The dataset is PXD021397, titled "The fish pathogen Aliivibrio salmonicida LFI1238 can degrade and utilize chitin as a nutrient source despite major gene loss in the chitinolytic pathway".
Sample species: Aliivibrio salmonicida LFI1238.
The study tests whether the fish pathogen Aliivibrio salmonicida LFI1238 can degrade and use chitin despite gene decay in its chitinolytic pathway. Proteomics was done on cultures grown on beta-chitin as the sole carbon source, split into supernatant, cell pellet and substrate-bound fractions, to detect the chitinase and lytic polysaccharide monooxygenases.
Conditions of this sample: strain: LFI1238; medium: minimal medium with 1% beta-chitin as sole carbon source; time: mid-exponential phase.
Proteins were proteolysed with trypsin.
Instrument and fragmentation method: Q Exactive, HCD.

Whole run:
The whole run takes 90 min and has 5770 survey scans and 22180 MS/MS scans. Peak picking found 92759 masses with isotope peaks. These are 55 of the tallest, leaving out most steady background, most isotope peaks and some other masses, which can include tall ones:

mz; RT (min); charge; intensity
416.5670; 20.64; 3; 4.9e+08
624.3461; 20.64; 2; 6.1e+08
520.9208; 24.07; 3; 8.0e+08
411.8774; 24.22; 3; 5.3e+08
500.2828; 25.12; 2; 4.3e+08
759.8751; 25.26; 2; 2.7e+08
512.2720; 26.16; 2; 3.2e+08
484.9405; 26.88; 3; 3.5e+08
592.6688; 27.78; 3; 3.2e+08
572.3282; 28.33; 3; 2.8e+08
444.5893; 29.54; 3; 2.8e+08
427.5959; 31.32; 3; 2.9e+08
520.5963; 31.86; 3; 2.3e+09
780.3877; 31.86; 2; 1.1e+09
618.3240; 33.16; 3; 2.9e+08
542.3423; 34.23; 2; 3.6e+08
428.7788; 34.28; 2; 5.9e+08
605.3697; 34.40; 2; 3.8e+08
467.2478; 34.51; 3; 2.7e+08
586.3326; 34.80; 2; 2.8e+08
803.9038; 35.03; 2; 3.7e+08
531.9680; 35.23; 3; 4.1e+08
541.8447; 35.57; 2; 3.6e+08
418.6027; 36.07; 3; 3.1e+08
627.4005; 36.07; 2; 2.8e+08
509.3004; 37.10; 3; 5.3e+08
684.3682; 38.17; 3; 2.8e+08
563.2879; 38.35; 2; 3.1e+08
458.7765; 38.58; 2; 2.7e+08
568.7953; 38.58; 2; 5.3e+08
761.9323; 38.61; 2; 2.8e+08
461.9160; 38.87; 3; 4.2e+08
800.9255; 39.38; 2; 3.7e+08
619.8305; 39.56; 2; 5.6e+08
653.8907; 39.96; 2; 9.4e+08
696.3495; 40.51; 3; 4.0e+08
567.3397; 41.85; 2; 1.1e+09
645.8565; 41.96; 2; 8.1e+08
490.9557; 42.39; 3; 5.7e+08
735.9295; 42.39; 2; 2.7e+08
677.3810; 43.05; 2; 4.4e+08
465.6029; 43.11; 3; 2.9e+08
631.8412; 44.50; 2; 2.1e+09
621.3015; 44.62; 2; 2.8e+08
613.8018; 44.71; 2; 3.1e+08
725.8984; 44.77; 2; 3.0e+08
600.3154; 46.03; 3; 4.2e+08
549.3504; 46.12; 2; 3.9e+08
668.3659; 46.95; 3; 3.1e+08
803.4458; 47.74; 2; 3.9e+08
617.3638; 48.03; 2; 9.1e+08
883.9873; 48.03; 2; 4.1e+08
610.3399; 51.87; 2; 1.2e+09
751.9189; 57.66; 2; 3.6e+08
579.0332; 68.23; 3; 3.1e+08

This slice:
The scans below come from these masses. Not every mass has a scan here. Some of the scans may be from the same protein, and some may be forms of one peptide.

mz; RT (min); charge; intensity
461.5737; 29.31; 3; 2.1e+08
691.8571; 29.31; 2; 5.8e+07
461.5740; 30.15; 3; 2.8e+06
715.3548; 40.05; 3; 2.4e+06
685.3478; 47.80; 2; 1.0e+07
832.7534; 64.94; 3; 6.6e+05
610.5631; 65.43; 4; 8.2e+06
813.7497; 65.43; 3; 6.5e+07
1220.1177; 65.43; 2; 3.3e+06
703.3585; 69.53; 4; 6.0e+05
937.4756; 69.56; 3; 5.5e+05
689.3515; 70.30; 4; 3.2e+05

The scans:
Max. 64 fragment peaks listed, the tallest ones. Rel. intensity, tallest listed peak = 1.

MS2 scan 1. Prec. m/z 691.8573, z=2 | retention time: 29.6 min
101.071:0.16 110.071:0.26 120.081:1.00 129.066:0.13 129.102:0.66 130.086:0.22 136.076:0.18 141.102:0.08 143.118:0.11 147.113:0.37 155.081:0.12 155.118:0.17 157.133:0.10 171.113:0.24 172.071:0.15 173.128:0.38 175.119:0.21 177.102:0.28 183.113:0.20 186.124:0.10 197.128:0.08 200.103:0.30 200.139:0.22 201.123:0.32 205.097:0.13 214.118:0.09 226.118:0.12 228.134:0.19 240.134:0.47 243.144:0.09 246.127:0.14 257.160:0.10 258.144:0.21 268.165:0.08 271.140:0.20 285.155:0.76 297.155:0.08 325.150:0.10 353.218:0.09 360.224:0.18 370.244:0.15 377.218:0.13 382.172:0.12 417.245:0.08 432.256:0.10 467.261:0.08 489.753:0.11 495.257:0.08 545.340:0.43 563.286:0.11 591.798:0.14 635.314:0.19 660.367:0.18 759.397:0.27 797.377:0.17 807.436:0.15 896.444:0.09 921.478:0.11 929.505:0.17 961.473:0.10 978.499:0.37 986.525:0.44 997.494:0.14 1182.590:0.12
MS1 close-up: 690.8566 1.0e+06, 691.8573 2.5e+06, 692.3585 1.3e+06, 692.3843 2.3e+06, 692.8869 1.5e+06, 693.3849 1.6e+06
Suggested sequence: LSGFGNFDLREK (confidence 99%)
From: Integration host factor subunit alpha (ihfA, B6EN06)
Explained peaks: 120.08 = F immonium, 129.10 = y1-H2O, 240.13 = b3-H2O, 545.34 = y4, 173.13 = a2, 978.50 = y8, 147.11 = y1, 201.12 = b2, 177.10 = GF-CO internal, 130.09 = y1-NH3, 258.14 = b3, 183.11 = b2-H2O, 635.31 = y11^2, 660.37 = y5, 172.07 = GN internal, 807.44 = y6, 591.80 = y10^2, 205.10 = GF internal, 1182.59 = y10, 921.48 = y7, 489.75 = y8^2, 563.29 = y9^2, 961.47 = y8-NH3, 432.26 = y3
Probably co-isolated: GAAALTVSETTFGR (2+, m/z 690.86): 129.07 = b2, 175.12 = y1, 200.10 = b3, 271.14 = b4, 797.38 = y7, 896.44 = y8, 997.49 = y9

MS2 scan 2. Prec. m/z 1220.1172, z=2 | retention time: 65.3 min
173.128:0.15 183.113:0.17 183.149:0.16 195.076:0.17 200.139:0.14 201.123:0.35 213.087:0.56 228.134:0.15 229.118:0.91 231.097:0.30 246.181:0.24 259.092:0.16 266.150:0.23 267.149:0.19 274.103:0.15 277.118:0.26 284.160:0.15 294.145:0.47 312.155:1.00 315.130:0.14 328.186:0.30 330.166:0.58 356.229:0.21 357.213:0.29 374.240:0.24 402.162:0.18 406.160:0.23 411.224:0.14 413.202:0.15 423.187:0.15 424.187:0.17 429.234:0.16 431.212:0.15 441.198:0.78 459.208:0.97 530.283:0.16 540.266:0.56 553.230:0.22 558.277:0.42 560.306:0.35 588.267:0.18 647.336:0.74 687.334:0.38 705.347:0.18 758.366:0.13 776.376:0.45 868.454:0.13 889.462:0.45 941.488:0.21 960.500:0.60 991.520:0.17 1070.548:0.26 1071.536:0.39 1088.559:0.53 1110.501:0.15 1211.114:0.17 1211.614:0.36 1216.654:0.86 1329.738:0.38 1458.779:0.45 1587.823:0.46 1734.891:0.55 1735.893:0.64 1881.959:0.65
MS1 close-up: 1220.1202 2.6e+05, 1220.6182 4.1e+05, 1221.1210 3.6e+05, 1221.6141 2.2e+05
Suggested sequence: ETVEVFFEEIKQALESGEQVK (confidence 99%)
From: Integration host factor subunit alpha (ihfA, B6EN06)
Explained peaks: 312.16 = b3-H2O, 459.21 = b4, 229.12 = VE internal, 1216.65 = y11, 441.20 = b4-H2O, 647.34 = y6, 1881.96 = y16, 1735.89 = y15 iso1, 960.50 = y9, 330.17 = b3, 540.27 = b5-H2O, 213.09 = b2-H2O, 1734.89 = y15, 1088.56 = y10, 1587.82 = y14, 889.46 = y8, 776.38 = y7, 1458.78 = y13, 558.28 = b5, 1071.54 = y10-NH3, 1329.74 = y12, 687.33 = b6-H2O, 1211.61 = prec-NH3^2, 201.12 = TV internal, 560.31 = y5, 328.19 = VEV internal, 231.10 = b2, 357.21 = y3-NH3, 1070.55 = y10-H2O, 277.12 = FE internal, 374.24 = y3, 246.18 = y2, 406.16 = FEE internal, 553.23 = FFEE internal, 356.23 = y3-H2O, 941.49 = y16^2, 402.16 = SGEQ internal, 705.35 = b6, 1211.11 = prec-H2O^2, 183.11 = TV-H2O internal, 424.19 = FFE internal, 429.23 = TVEV internal, 530.28 = a5, 259.09 = EE internal, 431.21 = a4, 1110.50 = b9, 173.13 = TV-CO internal, 228.13 = QV internal, 274.10 = ESG internal, 315.13 = GEQ internal, 200.14 = QV-CO internal, 758.37 = y7-H2O

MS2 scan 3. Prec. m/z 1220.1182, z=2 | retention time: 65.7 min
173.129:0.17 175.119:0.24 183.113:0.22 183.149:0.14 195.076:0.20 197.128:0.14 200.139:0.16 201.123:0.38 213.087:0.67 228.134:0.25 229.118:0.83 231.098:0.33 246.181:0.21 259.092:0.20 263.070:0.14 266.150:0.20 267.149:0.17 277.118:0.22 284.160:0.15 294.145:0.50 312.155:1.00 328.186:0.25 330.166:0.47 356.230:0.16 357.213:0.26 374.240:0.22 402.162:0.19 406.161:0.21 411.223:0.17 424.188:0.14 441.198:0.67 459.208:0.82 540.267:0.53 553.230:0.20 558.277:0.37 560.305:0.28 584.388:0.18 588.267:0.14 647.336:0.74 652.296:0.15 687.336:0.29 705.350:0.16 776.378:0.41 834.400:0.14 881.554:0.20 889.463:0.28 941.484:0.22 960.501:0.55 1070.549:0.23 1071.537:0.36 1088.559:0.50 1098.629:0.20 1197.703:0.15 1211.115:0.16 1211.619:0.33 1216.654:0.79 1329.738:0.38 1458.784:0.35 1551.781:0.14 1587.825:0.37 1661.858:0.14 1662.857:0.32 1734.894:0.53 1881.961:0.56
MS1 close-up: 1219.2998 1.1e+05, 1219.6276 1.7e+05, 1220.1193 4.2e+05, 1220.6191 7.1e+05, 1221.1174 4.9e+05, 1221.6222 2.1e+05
The same precursor as scan 2 and at about the same time. Shared peaks include that scan's y10, y11, y12, y13, y14, y15, y16 and y16^2.
Suggested sequence: ETVEVFFEEIKQALESGEQVK (confidence 99%)
From: Integration host factor subunit alpha (ihfA, B6EN06)
Explained peaks: 312.16 = b3-H2O, 229.12 = VE internal, 459.21 = b4, 1216.65 = y11, 647.34 = y6, 213.09 = b2-H2O, 441.20 = b4-H2O, 1881.96 = y16, 960.50 = y9, 540.27 = b5-H2O, 1734.89 = y15, 1088.56 = y10, 330.17 = b3, 776.38 = y7, 1329.74 = y12, 201.12 = TV internal, 1587.83 = y14, 558.28 = b5, 1071.54 = y10-NH3, 1458.78 = y13, 1211.62 = prec-H2O^2 iso1, 231.10 = b2, 687.34 = b6-H2O, 560.31 = y5, 889.46 = y8, 357.21 = y3-NH3, 328.19 = VEV internal, 228.13 = QV internal, 1070.55 = y10-H2O, 374.24 = y3, 183.11 = TV-H2O internal, 941.48 = y16^2, 277.12 = FE internal, 246.18 = y2, 406.16 = FEE internal, 553.23 = FFEE internal, 259.09 = EE internal, 402.16 = SGEQ internal, 173.13 = TV-CO internal, 200.14 = QV-CO internal, 356.23 = y3-H2O, 1211.12 = prec-H2O^2, 705.35 = b6, 424.19 = FFE internal, 834.40 = b7-H2O

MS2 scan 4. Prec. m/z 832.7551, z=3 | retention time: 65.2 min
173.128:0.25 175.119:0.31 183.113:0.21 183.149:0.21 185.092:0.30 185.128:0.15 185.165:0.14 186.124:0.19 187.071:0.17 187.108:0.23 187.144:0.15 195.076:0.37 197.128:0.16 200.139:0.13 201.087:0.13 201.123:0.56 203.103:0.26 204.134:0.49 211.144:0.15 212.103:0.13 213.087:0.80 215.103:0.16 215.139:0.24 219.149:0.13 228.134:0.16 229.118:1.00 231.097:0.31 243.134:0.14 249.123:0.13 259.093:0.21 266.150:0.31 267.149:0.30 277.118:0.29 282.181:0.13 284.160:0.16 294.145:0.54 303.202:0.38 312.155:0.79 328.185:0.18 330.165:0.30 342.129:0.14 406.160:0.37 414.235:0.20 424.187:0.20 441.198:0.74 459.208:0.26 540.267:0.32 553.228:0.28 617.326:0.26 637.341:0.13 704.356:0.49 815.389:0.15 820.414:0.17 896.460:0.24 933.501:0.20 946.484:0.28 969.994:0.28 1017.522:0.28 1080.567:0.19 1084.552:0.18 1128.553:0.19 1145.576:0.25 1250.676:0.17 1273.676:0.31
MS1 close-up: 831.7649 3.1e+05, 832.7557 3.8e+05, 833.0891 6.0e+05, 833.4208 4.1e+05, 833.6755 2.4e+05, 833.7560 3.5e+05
Suggested sequence: no confident match

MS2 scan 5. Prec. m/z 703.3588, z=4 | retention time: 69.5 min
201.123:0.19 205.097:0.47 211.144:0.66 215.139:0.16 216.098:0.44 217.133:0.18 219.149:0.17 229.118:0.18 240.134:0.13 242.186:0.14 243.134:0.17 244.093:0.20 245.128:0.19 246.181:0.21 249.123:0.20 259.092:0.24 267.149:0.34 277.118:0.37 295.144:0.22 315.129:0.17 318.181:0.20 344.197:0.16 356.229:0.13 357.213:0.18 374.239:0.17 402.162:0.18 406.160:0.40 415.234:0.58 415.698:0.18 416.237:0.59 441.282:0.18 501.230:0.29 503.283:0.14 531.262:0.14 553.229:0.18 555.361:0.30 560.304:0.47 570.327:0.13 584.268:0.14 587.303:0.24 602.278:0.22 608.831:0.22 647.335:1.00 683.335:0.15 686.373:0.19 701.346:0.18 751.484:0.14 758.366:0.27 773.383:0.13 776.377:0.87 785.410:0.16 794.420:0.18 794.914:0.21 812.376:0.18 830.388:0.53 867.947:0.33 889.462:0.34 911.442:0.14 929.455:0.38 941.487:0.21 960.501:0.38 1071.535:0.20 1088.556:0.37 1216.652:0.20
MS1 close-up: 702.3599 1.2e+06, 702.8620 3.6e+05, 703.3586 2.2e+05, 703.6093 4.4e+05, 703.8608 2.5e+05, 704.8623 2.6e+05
Compared with scan 3, the neutral mass is about 371.18 Da heavier. The peaks in common include scan 3's y5, y6, y7, y8, y9, y10, y11 and y16^2. Shifted by that mass: scan 3's b2 to 602.28 (b5 here), b3 to 701.35 (b6 here), b4 to 830.39 (b7 here), b5 to 929.46 (b8 here).
Suggested sequence: (cam)-DAKETVEVFFEEIKQALESGEQVK (confidence 55%) or DAK(cam)ETVEVFFEEIKQALESGEQVK (confidence 10%) or another sequence or form (confidence 35%)
The peaks do not settle the modification site.
From: Integration host factor subunit alpha (ihfA, B6EN06), if the peptide is right
Explained peaks (first sequence): 647.34 = y6, 776.38 = y7, 830.39 = b7, 560.30 = y5, 216.10 = a2, 406.16 = FEE internal, 960.50 = y9, 929.46 = b8, 1088.56 = y10, 277.12 = FE internal, 267.15 = FF-CO internal, 889.46 = y8, 867.95 = y15^2, 501.23 = b4, 758.37 = y7-H2O, 259.09 = EE internal, 295.14 = FF internal, 608.83 = y11^2, 602.28 = b5, 246.18 = y2, 941.49 = y16^2, 1216.65 = y11, 244.09 = b2, 249.12 = FE-CO internal, 1071.54 = y10-NH3, 201.12 = TV internal, 701.35 = b6, 402.16 = SGEQ internal, 415.70 = b7^2, 812.38 = b7-H2O, 229.12 = VE internal, 441.28 = IKQA internal, 357.21 = y3-NH3, 794.42 = y14^2, 553.23 = FFEE internal, 315.13 = GEQ internal, 374.24 = y3, 243.13 = EI internal, 215.14 = EI-CO internal, 785.41 = y14-H2O^2, 683.34 = b6-H2O, 242.19 = IK internal, 911.44 = b8-H2O, 584.27 = b5-H2O, 503.28 = y4, 356.23 = y3-H2O

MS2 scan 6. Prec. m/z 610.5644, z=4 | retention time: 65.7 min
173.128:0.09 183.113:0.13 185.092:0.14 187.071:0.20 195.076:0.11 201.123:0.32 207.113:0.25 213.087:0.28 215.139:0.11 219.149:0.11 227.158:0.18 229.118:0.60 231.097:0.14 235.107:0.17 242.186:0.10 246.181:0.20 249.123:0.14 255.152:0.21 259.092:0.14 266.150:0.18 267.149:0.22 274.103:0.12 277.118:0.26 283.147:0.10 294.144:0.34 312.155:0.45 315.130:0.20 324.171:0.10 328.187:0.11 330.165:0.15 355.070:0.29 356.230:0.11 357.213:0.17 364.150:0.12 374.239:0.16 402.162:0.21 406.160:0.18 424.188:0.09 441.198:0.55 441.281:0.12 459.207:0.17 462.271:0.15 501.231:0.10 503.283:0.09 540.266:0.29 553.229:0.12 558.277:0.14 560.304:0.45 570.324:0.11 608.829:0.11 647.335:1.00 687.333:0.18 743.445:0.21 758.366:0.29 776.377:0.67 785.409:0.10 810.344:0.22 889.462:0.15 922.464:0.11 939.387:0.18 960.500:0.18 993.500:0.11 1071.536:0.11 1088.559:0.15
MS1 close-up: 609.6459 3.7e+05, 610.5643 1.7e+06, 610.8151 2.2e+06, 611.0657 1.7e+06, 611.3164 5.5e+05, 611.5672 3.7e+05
Same neutral mass as scan 3, at another charge and at about the same time. Shared peaks include scan 3's y2, y3, y5, y6, y7, y8, y9 and y10.
Suggested sequence: ETVEVFFEEIKQALESGEQVK (confidence 99%)
From: Integration host factor subunit alpha (ihfA, B6EN06)
Explained peaks: 647.34 = y6, 776.38 = y7, 229.12 = VE internal, 441.20 = b4-H2O, 560.30 = y5, 312.16 = b3-H2O, 201.12 = TV internal, 758.37 = y7-H2O, 540.27 = b5-H2O, 213.09 = b2-H2O, 277.12 = FE internal, 402.16 = SGEQ internal, 187.07 = GE internal, 246.18 = y2, 315.13 = GEQ internal, 960.50 = y9, 687.33 = b6-H2O, 406.16 = FEE internal, 459.21 = b4, 357.21 = y3-NH3, 374.24 = y3, 330.17 = b3, 889.46 = y8, 1088.56 = y10, 259.09 = EE internal, 249.12 = FE-CO internal, 231.10 = b2, 558.28 = b5, 183.11 = TV-H2O internal, 441.28 = IKQA internal, 553.23 = FFEE internal, 274.10 = ESG internal, 328.19 = VEV internal, 356.23 = y3-H2O, 1071.54 = y10-NH3, 608.83 = y11^2, 324.17 = y6^2, 785.41 = y14-H2O^2, 242.19 = IK internal, 424.19 = FFE internal, 173.13 = TV-CO internal, 503.28 = y4

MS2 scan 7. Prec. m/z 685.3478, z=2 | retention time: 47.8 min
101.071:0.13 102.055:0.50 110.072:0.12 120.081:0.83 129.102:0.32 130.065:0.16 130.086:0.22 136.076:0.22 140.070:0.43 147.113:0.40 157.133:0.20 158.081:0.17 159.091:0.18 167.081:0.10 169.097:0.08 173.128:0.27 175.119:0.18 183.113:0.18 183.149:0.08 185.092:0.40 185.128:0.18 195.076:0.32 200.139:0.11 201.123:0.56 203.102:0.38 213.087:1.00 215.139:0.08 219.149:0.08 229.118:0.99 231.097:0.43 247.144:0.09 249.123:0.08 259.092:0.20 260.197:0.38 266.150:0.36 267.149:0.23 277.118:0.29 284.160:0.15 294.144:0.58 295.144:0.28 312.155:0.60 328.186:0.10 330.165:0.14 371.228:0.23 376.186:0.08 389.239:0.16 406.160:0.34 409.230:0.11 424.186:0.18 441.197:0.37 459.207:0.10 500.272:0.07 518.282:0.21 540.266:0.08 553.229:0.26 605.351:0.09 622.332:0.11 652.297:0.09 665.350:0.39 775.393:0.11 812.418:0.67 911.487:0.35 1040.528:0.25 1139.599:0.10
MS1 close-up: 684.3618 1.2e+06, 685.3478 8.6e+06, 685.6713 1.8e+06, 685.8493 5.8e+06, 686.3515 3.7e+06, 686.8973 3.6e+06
Relative to scan 2, this peptide measures about 1069.54 Da lighter. Shared peaks include scan 2's b2, b3 and b4. Moved by the same mass: scan 2's y11 to 147.11 (y1 here), y12 to 260.20 (y2 here), y13 to 389.24 (y3 here), y14 to 518.28 (y4 here), y15 to 665.35 (y5 here).
Suggested sequence: ETVEVFFEEIK (confidence 99%)
From: Integration host factor subunit alpha (ihfA, B6EN06)
Explained peaks: 213.09 = b2-H2O, 229.12 = VE internal, 120.08 = F immonium, 812.42 = y6, 312.16 = b3-H2O, 201.12 = TV internal, 102.06 = a1, 231.10 = b2, 147.11 = y1, 665.35 = y5, 203.10 = a2, 260.20 = y2, 441.20 = b4-H2O, 911.49 = y7, 406.16 = FEE internal, 129.10 = y1-H2O, 277.12 = FE internal, 295.14 = FF internal, 173.13 = TV-CO internal, 553.23 = FFEE internal, 1040.53 = y8, 267.15 = FF-CO internal, 371.23 = y3-H2O, 130.09 = y1-NH3, 518.28 = y4, 259.09 = EE internal, 183.11 = TV-H2O internal, 424.19 = FFE internal, 389.24 = y3, 330.17 = b3, 328.19 = VEV internal, 459.21 = b4, 1139.60 = y9, 247.14 = VF internal, 376.19 = EVF internal, 219.15 = VF-CO internal, 249.12 = FE-CO internal, 540.27 = b5-H2O, 500.27 = y4-H2O

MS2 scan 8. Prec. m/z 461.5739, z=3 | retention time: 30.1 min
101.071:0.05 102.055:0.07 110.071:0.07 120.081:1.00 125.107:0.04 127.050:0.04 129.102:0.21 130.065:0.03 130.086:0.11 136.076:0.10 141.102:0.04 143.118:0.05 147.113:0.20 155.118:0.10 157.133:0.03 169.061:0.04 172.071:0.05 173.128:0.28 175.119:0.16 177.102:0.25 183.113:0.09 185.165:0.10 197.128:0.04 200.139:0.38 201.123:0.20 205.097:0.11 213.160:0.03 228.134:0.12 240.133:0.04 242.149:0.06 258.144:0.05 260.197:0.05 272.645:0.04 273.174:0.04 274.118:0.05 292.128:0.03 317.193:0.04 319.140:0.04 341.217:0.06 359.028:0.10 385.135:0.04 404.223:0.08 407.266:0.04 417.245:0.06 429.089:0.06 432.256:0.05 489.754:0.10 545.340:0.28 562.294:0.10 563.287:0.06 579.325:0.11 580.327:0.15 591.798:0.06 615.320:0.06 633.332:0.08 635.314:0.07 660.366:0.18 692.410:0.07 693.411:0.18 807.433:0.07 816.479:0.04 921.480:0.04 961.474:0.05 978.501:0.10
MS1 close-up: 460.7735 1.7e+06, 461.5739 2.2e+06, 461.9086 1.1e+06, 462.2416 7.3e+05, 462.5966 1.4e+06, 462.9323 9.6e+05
Same neutral mass as scan 1, at another charge. The peaks in common include that scan's y5, y6, y7, y8, y8^2, y9^2, y10^2 and y11^2.
Suggested sequence: LSGFGNFDLREK (confidence 99%)
From: Integration host factor subunit alpha (ihfA, B6EN06)
Explained peaks: 120.08 = F immonium, 173.13 = a2, 545.34 = y4, 177.10 = GF-CO internal, 129.10 = y1-H2O, 201.12 = b2, 147.11 = y1, 660.37 = y5, 130.09 = y1-NH3, 205.10 = GF internal, 978.50 = y8, 489.75 = y8^2, 183.11 = b2-H2O, 404.22 = y6^2, 635.31 = y11^2, 807.43 = y6, 102.06 = E immonium, 563.29 = y9^2, 591.80 = y10^2, 172.07 = GN internal, 258.14 = b3, 274.12 = SGF-H2O internal, 961.47 = y8-NH3, 432.26 = y3, 240.13 = b3-H2O, 921.48 = y7, 273.17 = y4^2, 319.14 = FGN internal, 292.13 = SGF internal

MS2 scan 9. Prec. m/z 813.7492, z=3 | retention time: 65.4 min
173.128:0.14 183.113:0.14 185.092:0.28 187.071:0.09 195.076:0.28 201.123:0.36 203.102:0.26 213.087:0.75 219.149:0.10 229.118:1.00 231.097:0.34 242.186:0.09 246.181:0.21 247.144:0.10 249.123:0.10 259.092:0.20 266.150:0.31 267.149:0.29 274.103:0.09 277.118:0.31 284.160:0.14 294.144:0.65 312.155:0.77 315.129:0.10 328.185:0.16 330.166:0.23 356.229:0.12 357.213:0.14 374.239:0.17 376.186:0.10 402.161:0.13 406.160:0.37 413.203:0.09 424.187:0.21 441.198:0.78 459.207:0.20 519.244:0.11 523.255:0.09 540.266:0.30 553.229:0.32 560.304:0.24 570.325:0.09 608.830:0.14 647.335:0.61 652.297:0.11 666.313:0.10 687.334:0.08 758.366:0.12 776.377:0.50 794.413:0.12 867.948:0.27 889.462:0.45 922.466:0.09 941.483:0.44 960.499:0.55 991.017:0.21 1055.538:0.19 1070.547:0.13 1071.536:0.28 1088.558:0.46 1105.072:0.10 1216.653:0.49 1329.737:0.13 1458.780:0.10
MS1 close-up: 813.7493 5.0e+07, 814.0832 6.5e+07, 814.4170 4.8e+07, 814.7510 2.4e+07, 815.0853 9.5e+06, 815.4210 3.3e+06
Same neutral mass as scan 6, in a different charge state and at about the same time. The peaks in common include scan 6's y3, y5, y6, y7, y8, y9, y10 and y11^2.
Suggested sequence: ETVEVFFEEIKQALESGEQVK (confidence 99%)
From: Integration host factor subunit alpha (ihfA, B6EN06)
Explained peaks: 229.12 = VE internal, 441.20 = b4-H2O, 312.16 = b3-H2O, 213.09 = b2-H2O, 647.34 = y6, 960.50 = y9, 776.38 = y7, 1216.65 = y11, 1088.56 = y10, 889.46 = y8, 941.48 = y16^2, 406.16 = FEE internal, 201.12 = TV internal, 231.10 = b2, 553.23 = FFEE internal, 277.12 = FE internal, 540.27 = b5-H2O, 1071.54 = y10-NH3, 867.95 = y15^2, 203.10 = a2, 560.30 = y5, 330.17 = b3, 246.18 = y2, 991.02 = y17^2, 424.19 = FFE internal, 459.21 = b4, 259.09 = EE internal, 1055.54 = y18^2, 374.24 = y3, 328.19 = VEV internal, 357.21 = y3-NH3, 173.13 = TV-CO internal, 183.11 = TV-H2O internal, 608.83 = y11^2, 1329.74 = y12, 1070.55 = y10-H2O, 402.16 = SGEQ internal, 758.37 = y7-H2O, 356.23 = y3-H2O, 794.41 = y14^2, 519.24 = FEEI internal, 1458.78 = y13, 376.19 = EVF internal, 315.13 = GEQ internal, 219.15 = VF-CO internal, 1105.07 = y19^2, 247.14 = VF internal, 249.12 = FE-CO internal, 187.07 = GE internal, 242.19 = IK internal, 523.26 = EVFF internal, 274.10 = ESG internal, 687.33 = b6-H2O

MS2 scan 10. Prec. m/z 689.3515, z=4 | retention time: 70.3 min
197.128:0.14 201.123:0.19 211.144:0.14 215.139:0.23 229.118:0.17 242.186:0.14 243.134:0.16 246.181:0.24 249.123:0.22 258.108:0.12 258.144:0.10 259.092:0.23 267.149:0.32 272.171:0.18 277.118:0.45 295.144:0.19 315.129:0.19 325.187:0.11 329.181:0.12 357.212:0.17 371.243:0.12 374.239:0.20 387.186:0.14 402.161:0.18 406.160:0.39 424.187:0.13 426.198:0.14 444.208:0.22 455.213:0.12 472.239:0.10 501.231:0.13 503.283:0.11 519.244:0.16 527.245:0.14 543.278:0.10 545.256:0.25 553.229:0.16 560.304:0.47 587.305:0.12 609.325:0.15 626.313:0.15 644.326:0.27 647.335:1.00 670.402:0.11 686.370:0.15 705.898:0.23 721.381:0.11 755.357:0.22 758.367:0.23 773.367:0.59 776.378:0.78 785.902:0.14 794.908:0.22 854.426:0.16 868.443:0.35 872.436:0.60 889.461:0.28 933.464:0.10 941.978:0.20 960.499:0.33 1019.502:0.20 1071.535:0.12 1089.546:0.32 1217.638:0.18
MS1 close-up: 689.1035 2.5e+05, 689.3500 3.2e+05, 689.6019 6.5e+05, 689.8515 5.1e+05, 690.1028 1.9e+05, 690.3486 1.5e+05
Against scan 6, the neutral mass is about 315.15 Da heavier. Shared peaks include scan 6's y2, y3, y4, y5, y6, y7, y8 and y9.
Suggested sequence: DAKETVEVFFEEIKQ(deam)ALESGEQVK (confidence 99%)
From: Integration host factor subunit alpha (ihfA, B6EN06)
Explained peaks: 647.34 = y6, 776.38 = y7, 872.44 = b8, 773.37 = b7, 560.30 = y5, 277.12 = FE internal, 406.16 = FEE internal, 868.44 = y15^2, 960.50 = y9, 267.15 = FF-CO internal, 1089.55 = y10, 889.46 = y8, 644.33 = b6, 545.26 = b5, 246.18 = y2, 215.14 = EI-CO internal, 259.09 = EE internal, 758.37 = y7-H2O, 249.12 = FE-CO internal, 444.21 = b4, 755.36 = b7-H2O, 794.91 = y14^2, 1019.50 = b9, 374.24 = y3, 941.98 = y16^2, 315.13 = GEQ internal, 201.12 = TV internal, 295.14 = FF internal, 402.16 = SGEQ internal, 1217.64 = y11, 357.21 = y3-NH3, 229.12 = VE internal, 854.43 = b8-H2O, 243.13 = EI internal, 553.23 = FFEE internal, 519.24 = FEEI internal, 626.31 = b6-H2O, 609.33 = y11^2, 387.19 = b7^2, 527.25 = b5-H2O, 785.90 = y14-H2O^2, 242.19 = IK internal, 426.20 = b4-H2O, 424.19 = FFE internal, 1071.54 = y10-H2O, 329.18 = AKE internal, 258.11 = EQ internal, 503.28 = y4, 721.38 = y13-H2O^2, 933.46 = b16^2, 472.24 = y9-NH3^2, 543.28 = y5-NH3, 258.14 = KE internal

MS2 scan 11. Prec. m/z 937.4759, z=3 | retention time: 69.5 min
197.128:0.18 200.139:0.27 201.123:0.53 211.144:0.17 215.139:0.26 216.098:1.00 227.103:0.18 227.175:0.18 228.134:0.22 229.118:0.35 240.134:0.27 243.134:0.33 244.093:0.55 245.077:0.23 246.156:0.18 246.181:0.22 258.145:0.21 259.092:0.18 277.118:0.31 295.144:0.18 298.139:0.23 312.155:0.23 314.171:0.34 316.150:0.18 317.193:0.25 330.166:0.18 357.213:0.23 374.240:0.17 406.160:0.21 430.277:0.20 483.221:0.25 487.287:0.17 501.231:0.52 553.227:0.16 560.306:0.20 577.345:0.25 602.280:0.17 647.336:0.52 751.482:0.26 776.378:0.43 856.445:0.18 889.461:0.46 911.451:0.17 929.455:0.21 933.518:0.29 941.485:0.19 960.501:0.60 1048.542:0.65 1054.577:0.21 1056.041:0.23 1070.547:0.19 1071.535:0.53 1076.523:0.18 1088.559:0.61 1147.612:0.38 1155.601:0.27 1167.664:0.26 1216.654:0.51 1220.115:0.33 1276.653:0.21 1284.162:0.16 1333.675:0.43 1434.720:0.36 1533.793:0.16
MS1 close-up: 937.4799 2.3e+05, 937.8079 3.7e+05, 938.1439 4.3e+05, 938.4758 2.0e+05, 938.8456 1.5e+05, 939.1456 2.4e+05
Relative to scan 10, this peptide measures about 56.03 Da heavier. Recurring here: scan 10's y2, y3, y5, y6, y7, y8 and y9.
Suggested sequence: (cam)-DAKETVEVFFEEIKQALESGEQVK (confidence 50%) or D(cam)AKETVEVFFEEIKQALESGEQVK (confidence 10%) or DAK(cam)ETVEVFFEEIKQALESGEQVK (confidence 5%) or another sequence or form (confidence 35%)
The peaks do not settle the modification site.
From: Integration host factor subunit alpha (ihfA, B6EN06), if the peptide is right
Explained peaks (first sequence): 216.10 = a2, 1088.56 = y10, 960.50 = y9, 244.09 = b2, 1071.54 = y10-NH3, 201.12 = TV internal, 647.34 = y6, 501.23 = b4, 1216.65 = y11, 889.46 = y8, 776.38 = y7, 229.12 = VE internal, 314.17 = ALE internal, 243.13 = EI internal, 1220.12 = y21^2, 277.12 = FE internal, 240.13 = KE-H2O internal, 200.14 = AK internal, 1155.60 = y20^2, 215.14 = EI-CO internal, 483.22 = b4-H2O, 312.16 = ETV-H2O internal, 357.21 = y3-NH3, 246.18 = y2, 228.13 = QV internal, 406.16 = FEE internal, 929.46 = b8, 258.15 = KE internal, 560.31 = y5, 1070.55 = y10-H2O, 941.49 = y16^2, 856.45 = y22^3, 295.14 = FF internal, 330.17 = ETV internal, 1076.52 = b9, 259.09 = EE internal, 374.24 = y3, 911.45 = b8-H2O, 602.28 = b5, 1284.16 = y22^2, 553.23 = FFEE internal

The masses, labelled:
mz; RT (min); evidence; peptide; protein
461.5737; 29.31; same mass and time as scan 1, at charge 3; LSGFGNFDLREK; ihfA
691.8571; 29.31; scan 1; LSGFGNFDLREK; ihfA
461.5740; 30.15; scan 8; LSGFGNFDLREK; ihfA
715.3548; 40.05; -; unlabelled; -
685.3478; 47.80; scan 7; ETVEVFFEEIK; ihfA
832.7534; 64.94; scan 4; unlabelled; -
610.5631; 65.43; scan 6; ETVEVFFEEIKQALESGEQVK; ihfA
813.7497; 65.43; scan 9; ETVEVFFEEIKQALESGEQVK; ihfA
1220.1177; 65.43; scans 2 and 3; ETVEVFFEEIKQALESGEQVK; ihfA
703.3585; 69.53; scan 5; (cam)-DAKETVEVFFEEIKQALESGEQVK (uncertain); ihfA, if the peptide is right
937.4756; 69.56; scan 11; (cam)-DAKETVEVFFEEIKQALESGEQVK (uncertain); ihfA, if the peptide is right
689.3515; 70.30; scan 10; DAKETVEVFFEEIKQ(deam)ALESGEQVK; ihfA

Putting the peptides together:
- Scans 1, 2, 3, 6, 7, 8, 9 and 10: 4 peptides of Integration host factor subunit alpha (ihfA, B6EN06). These scans cover residues 22-57 of its 98 residues. Scans 5 and 11 may belong here too.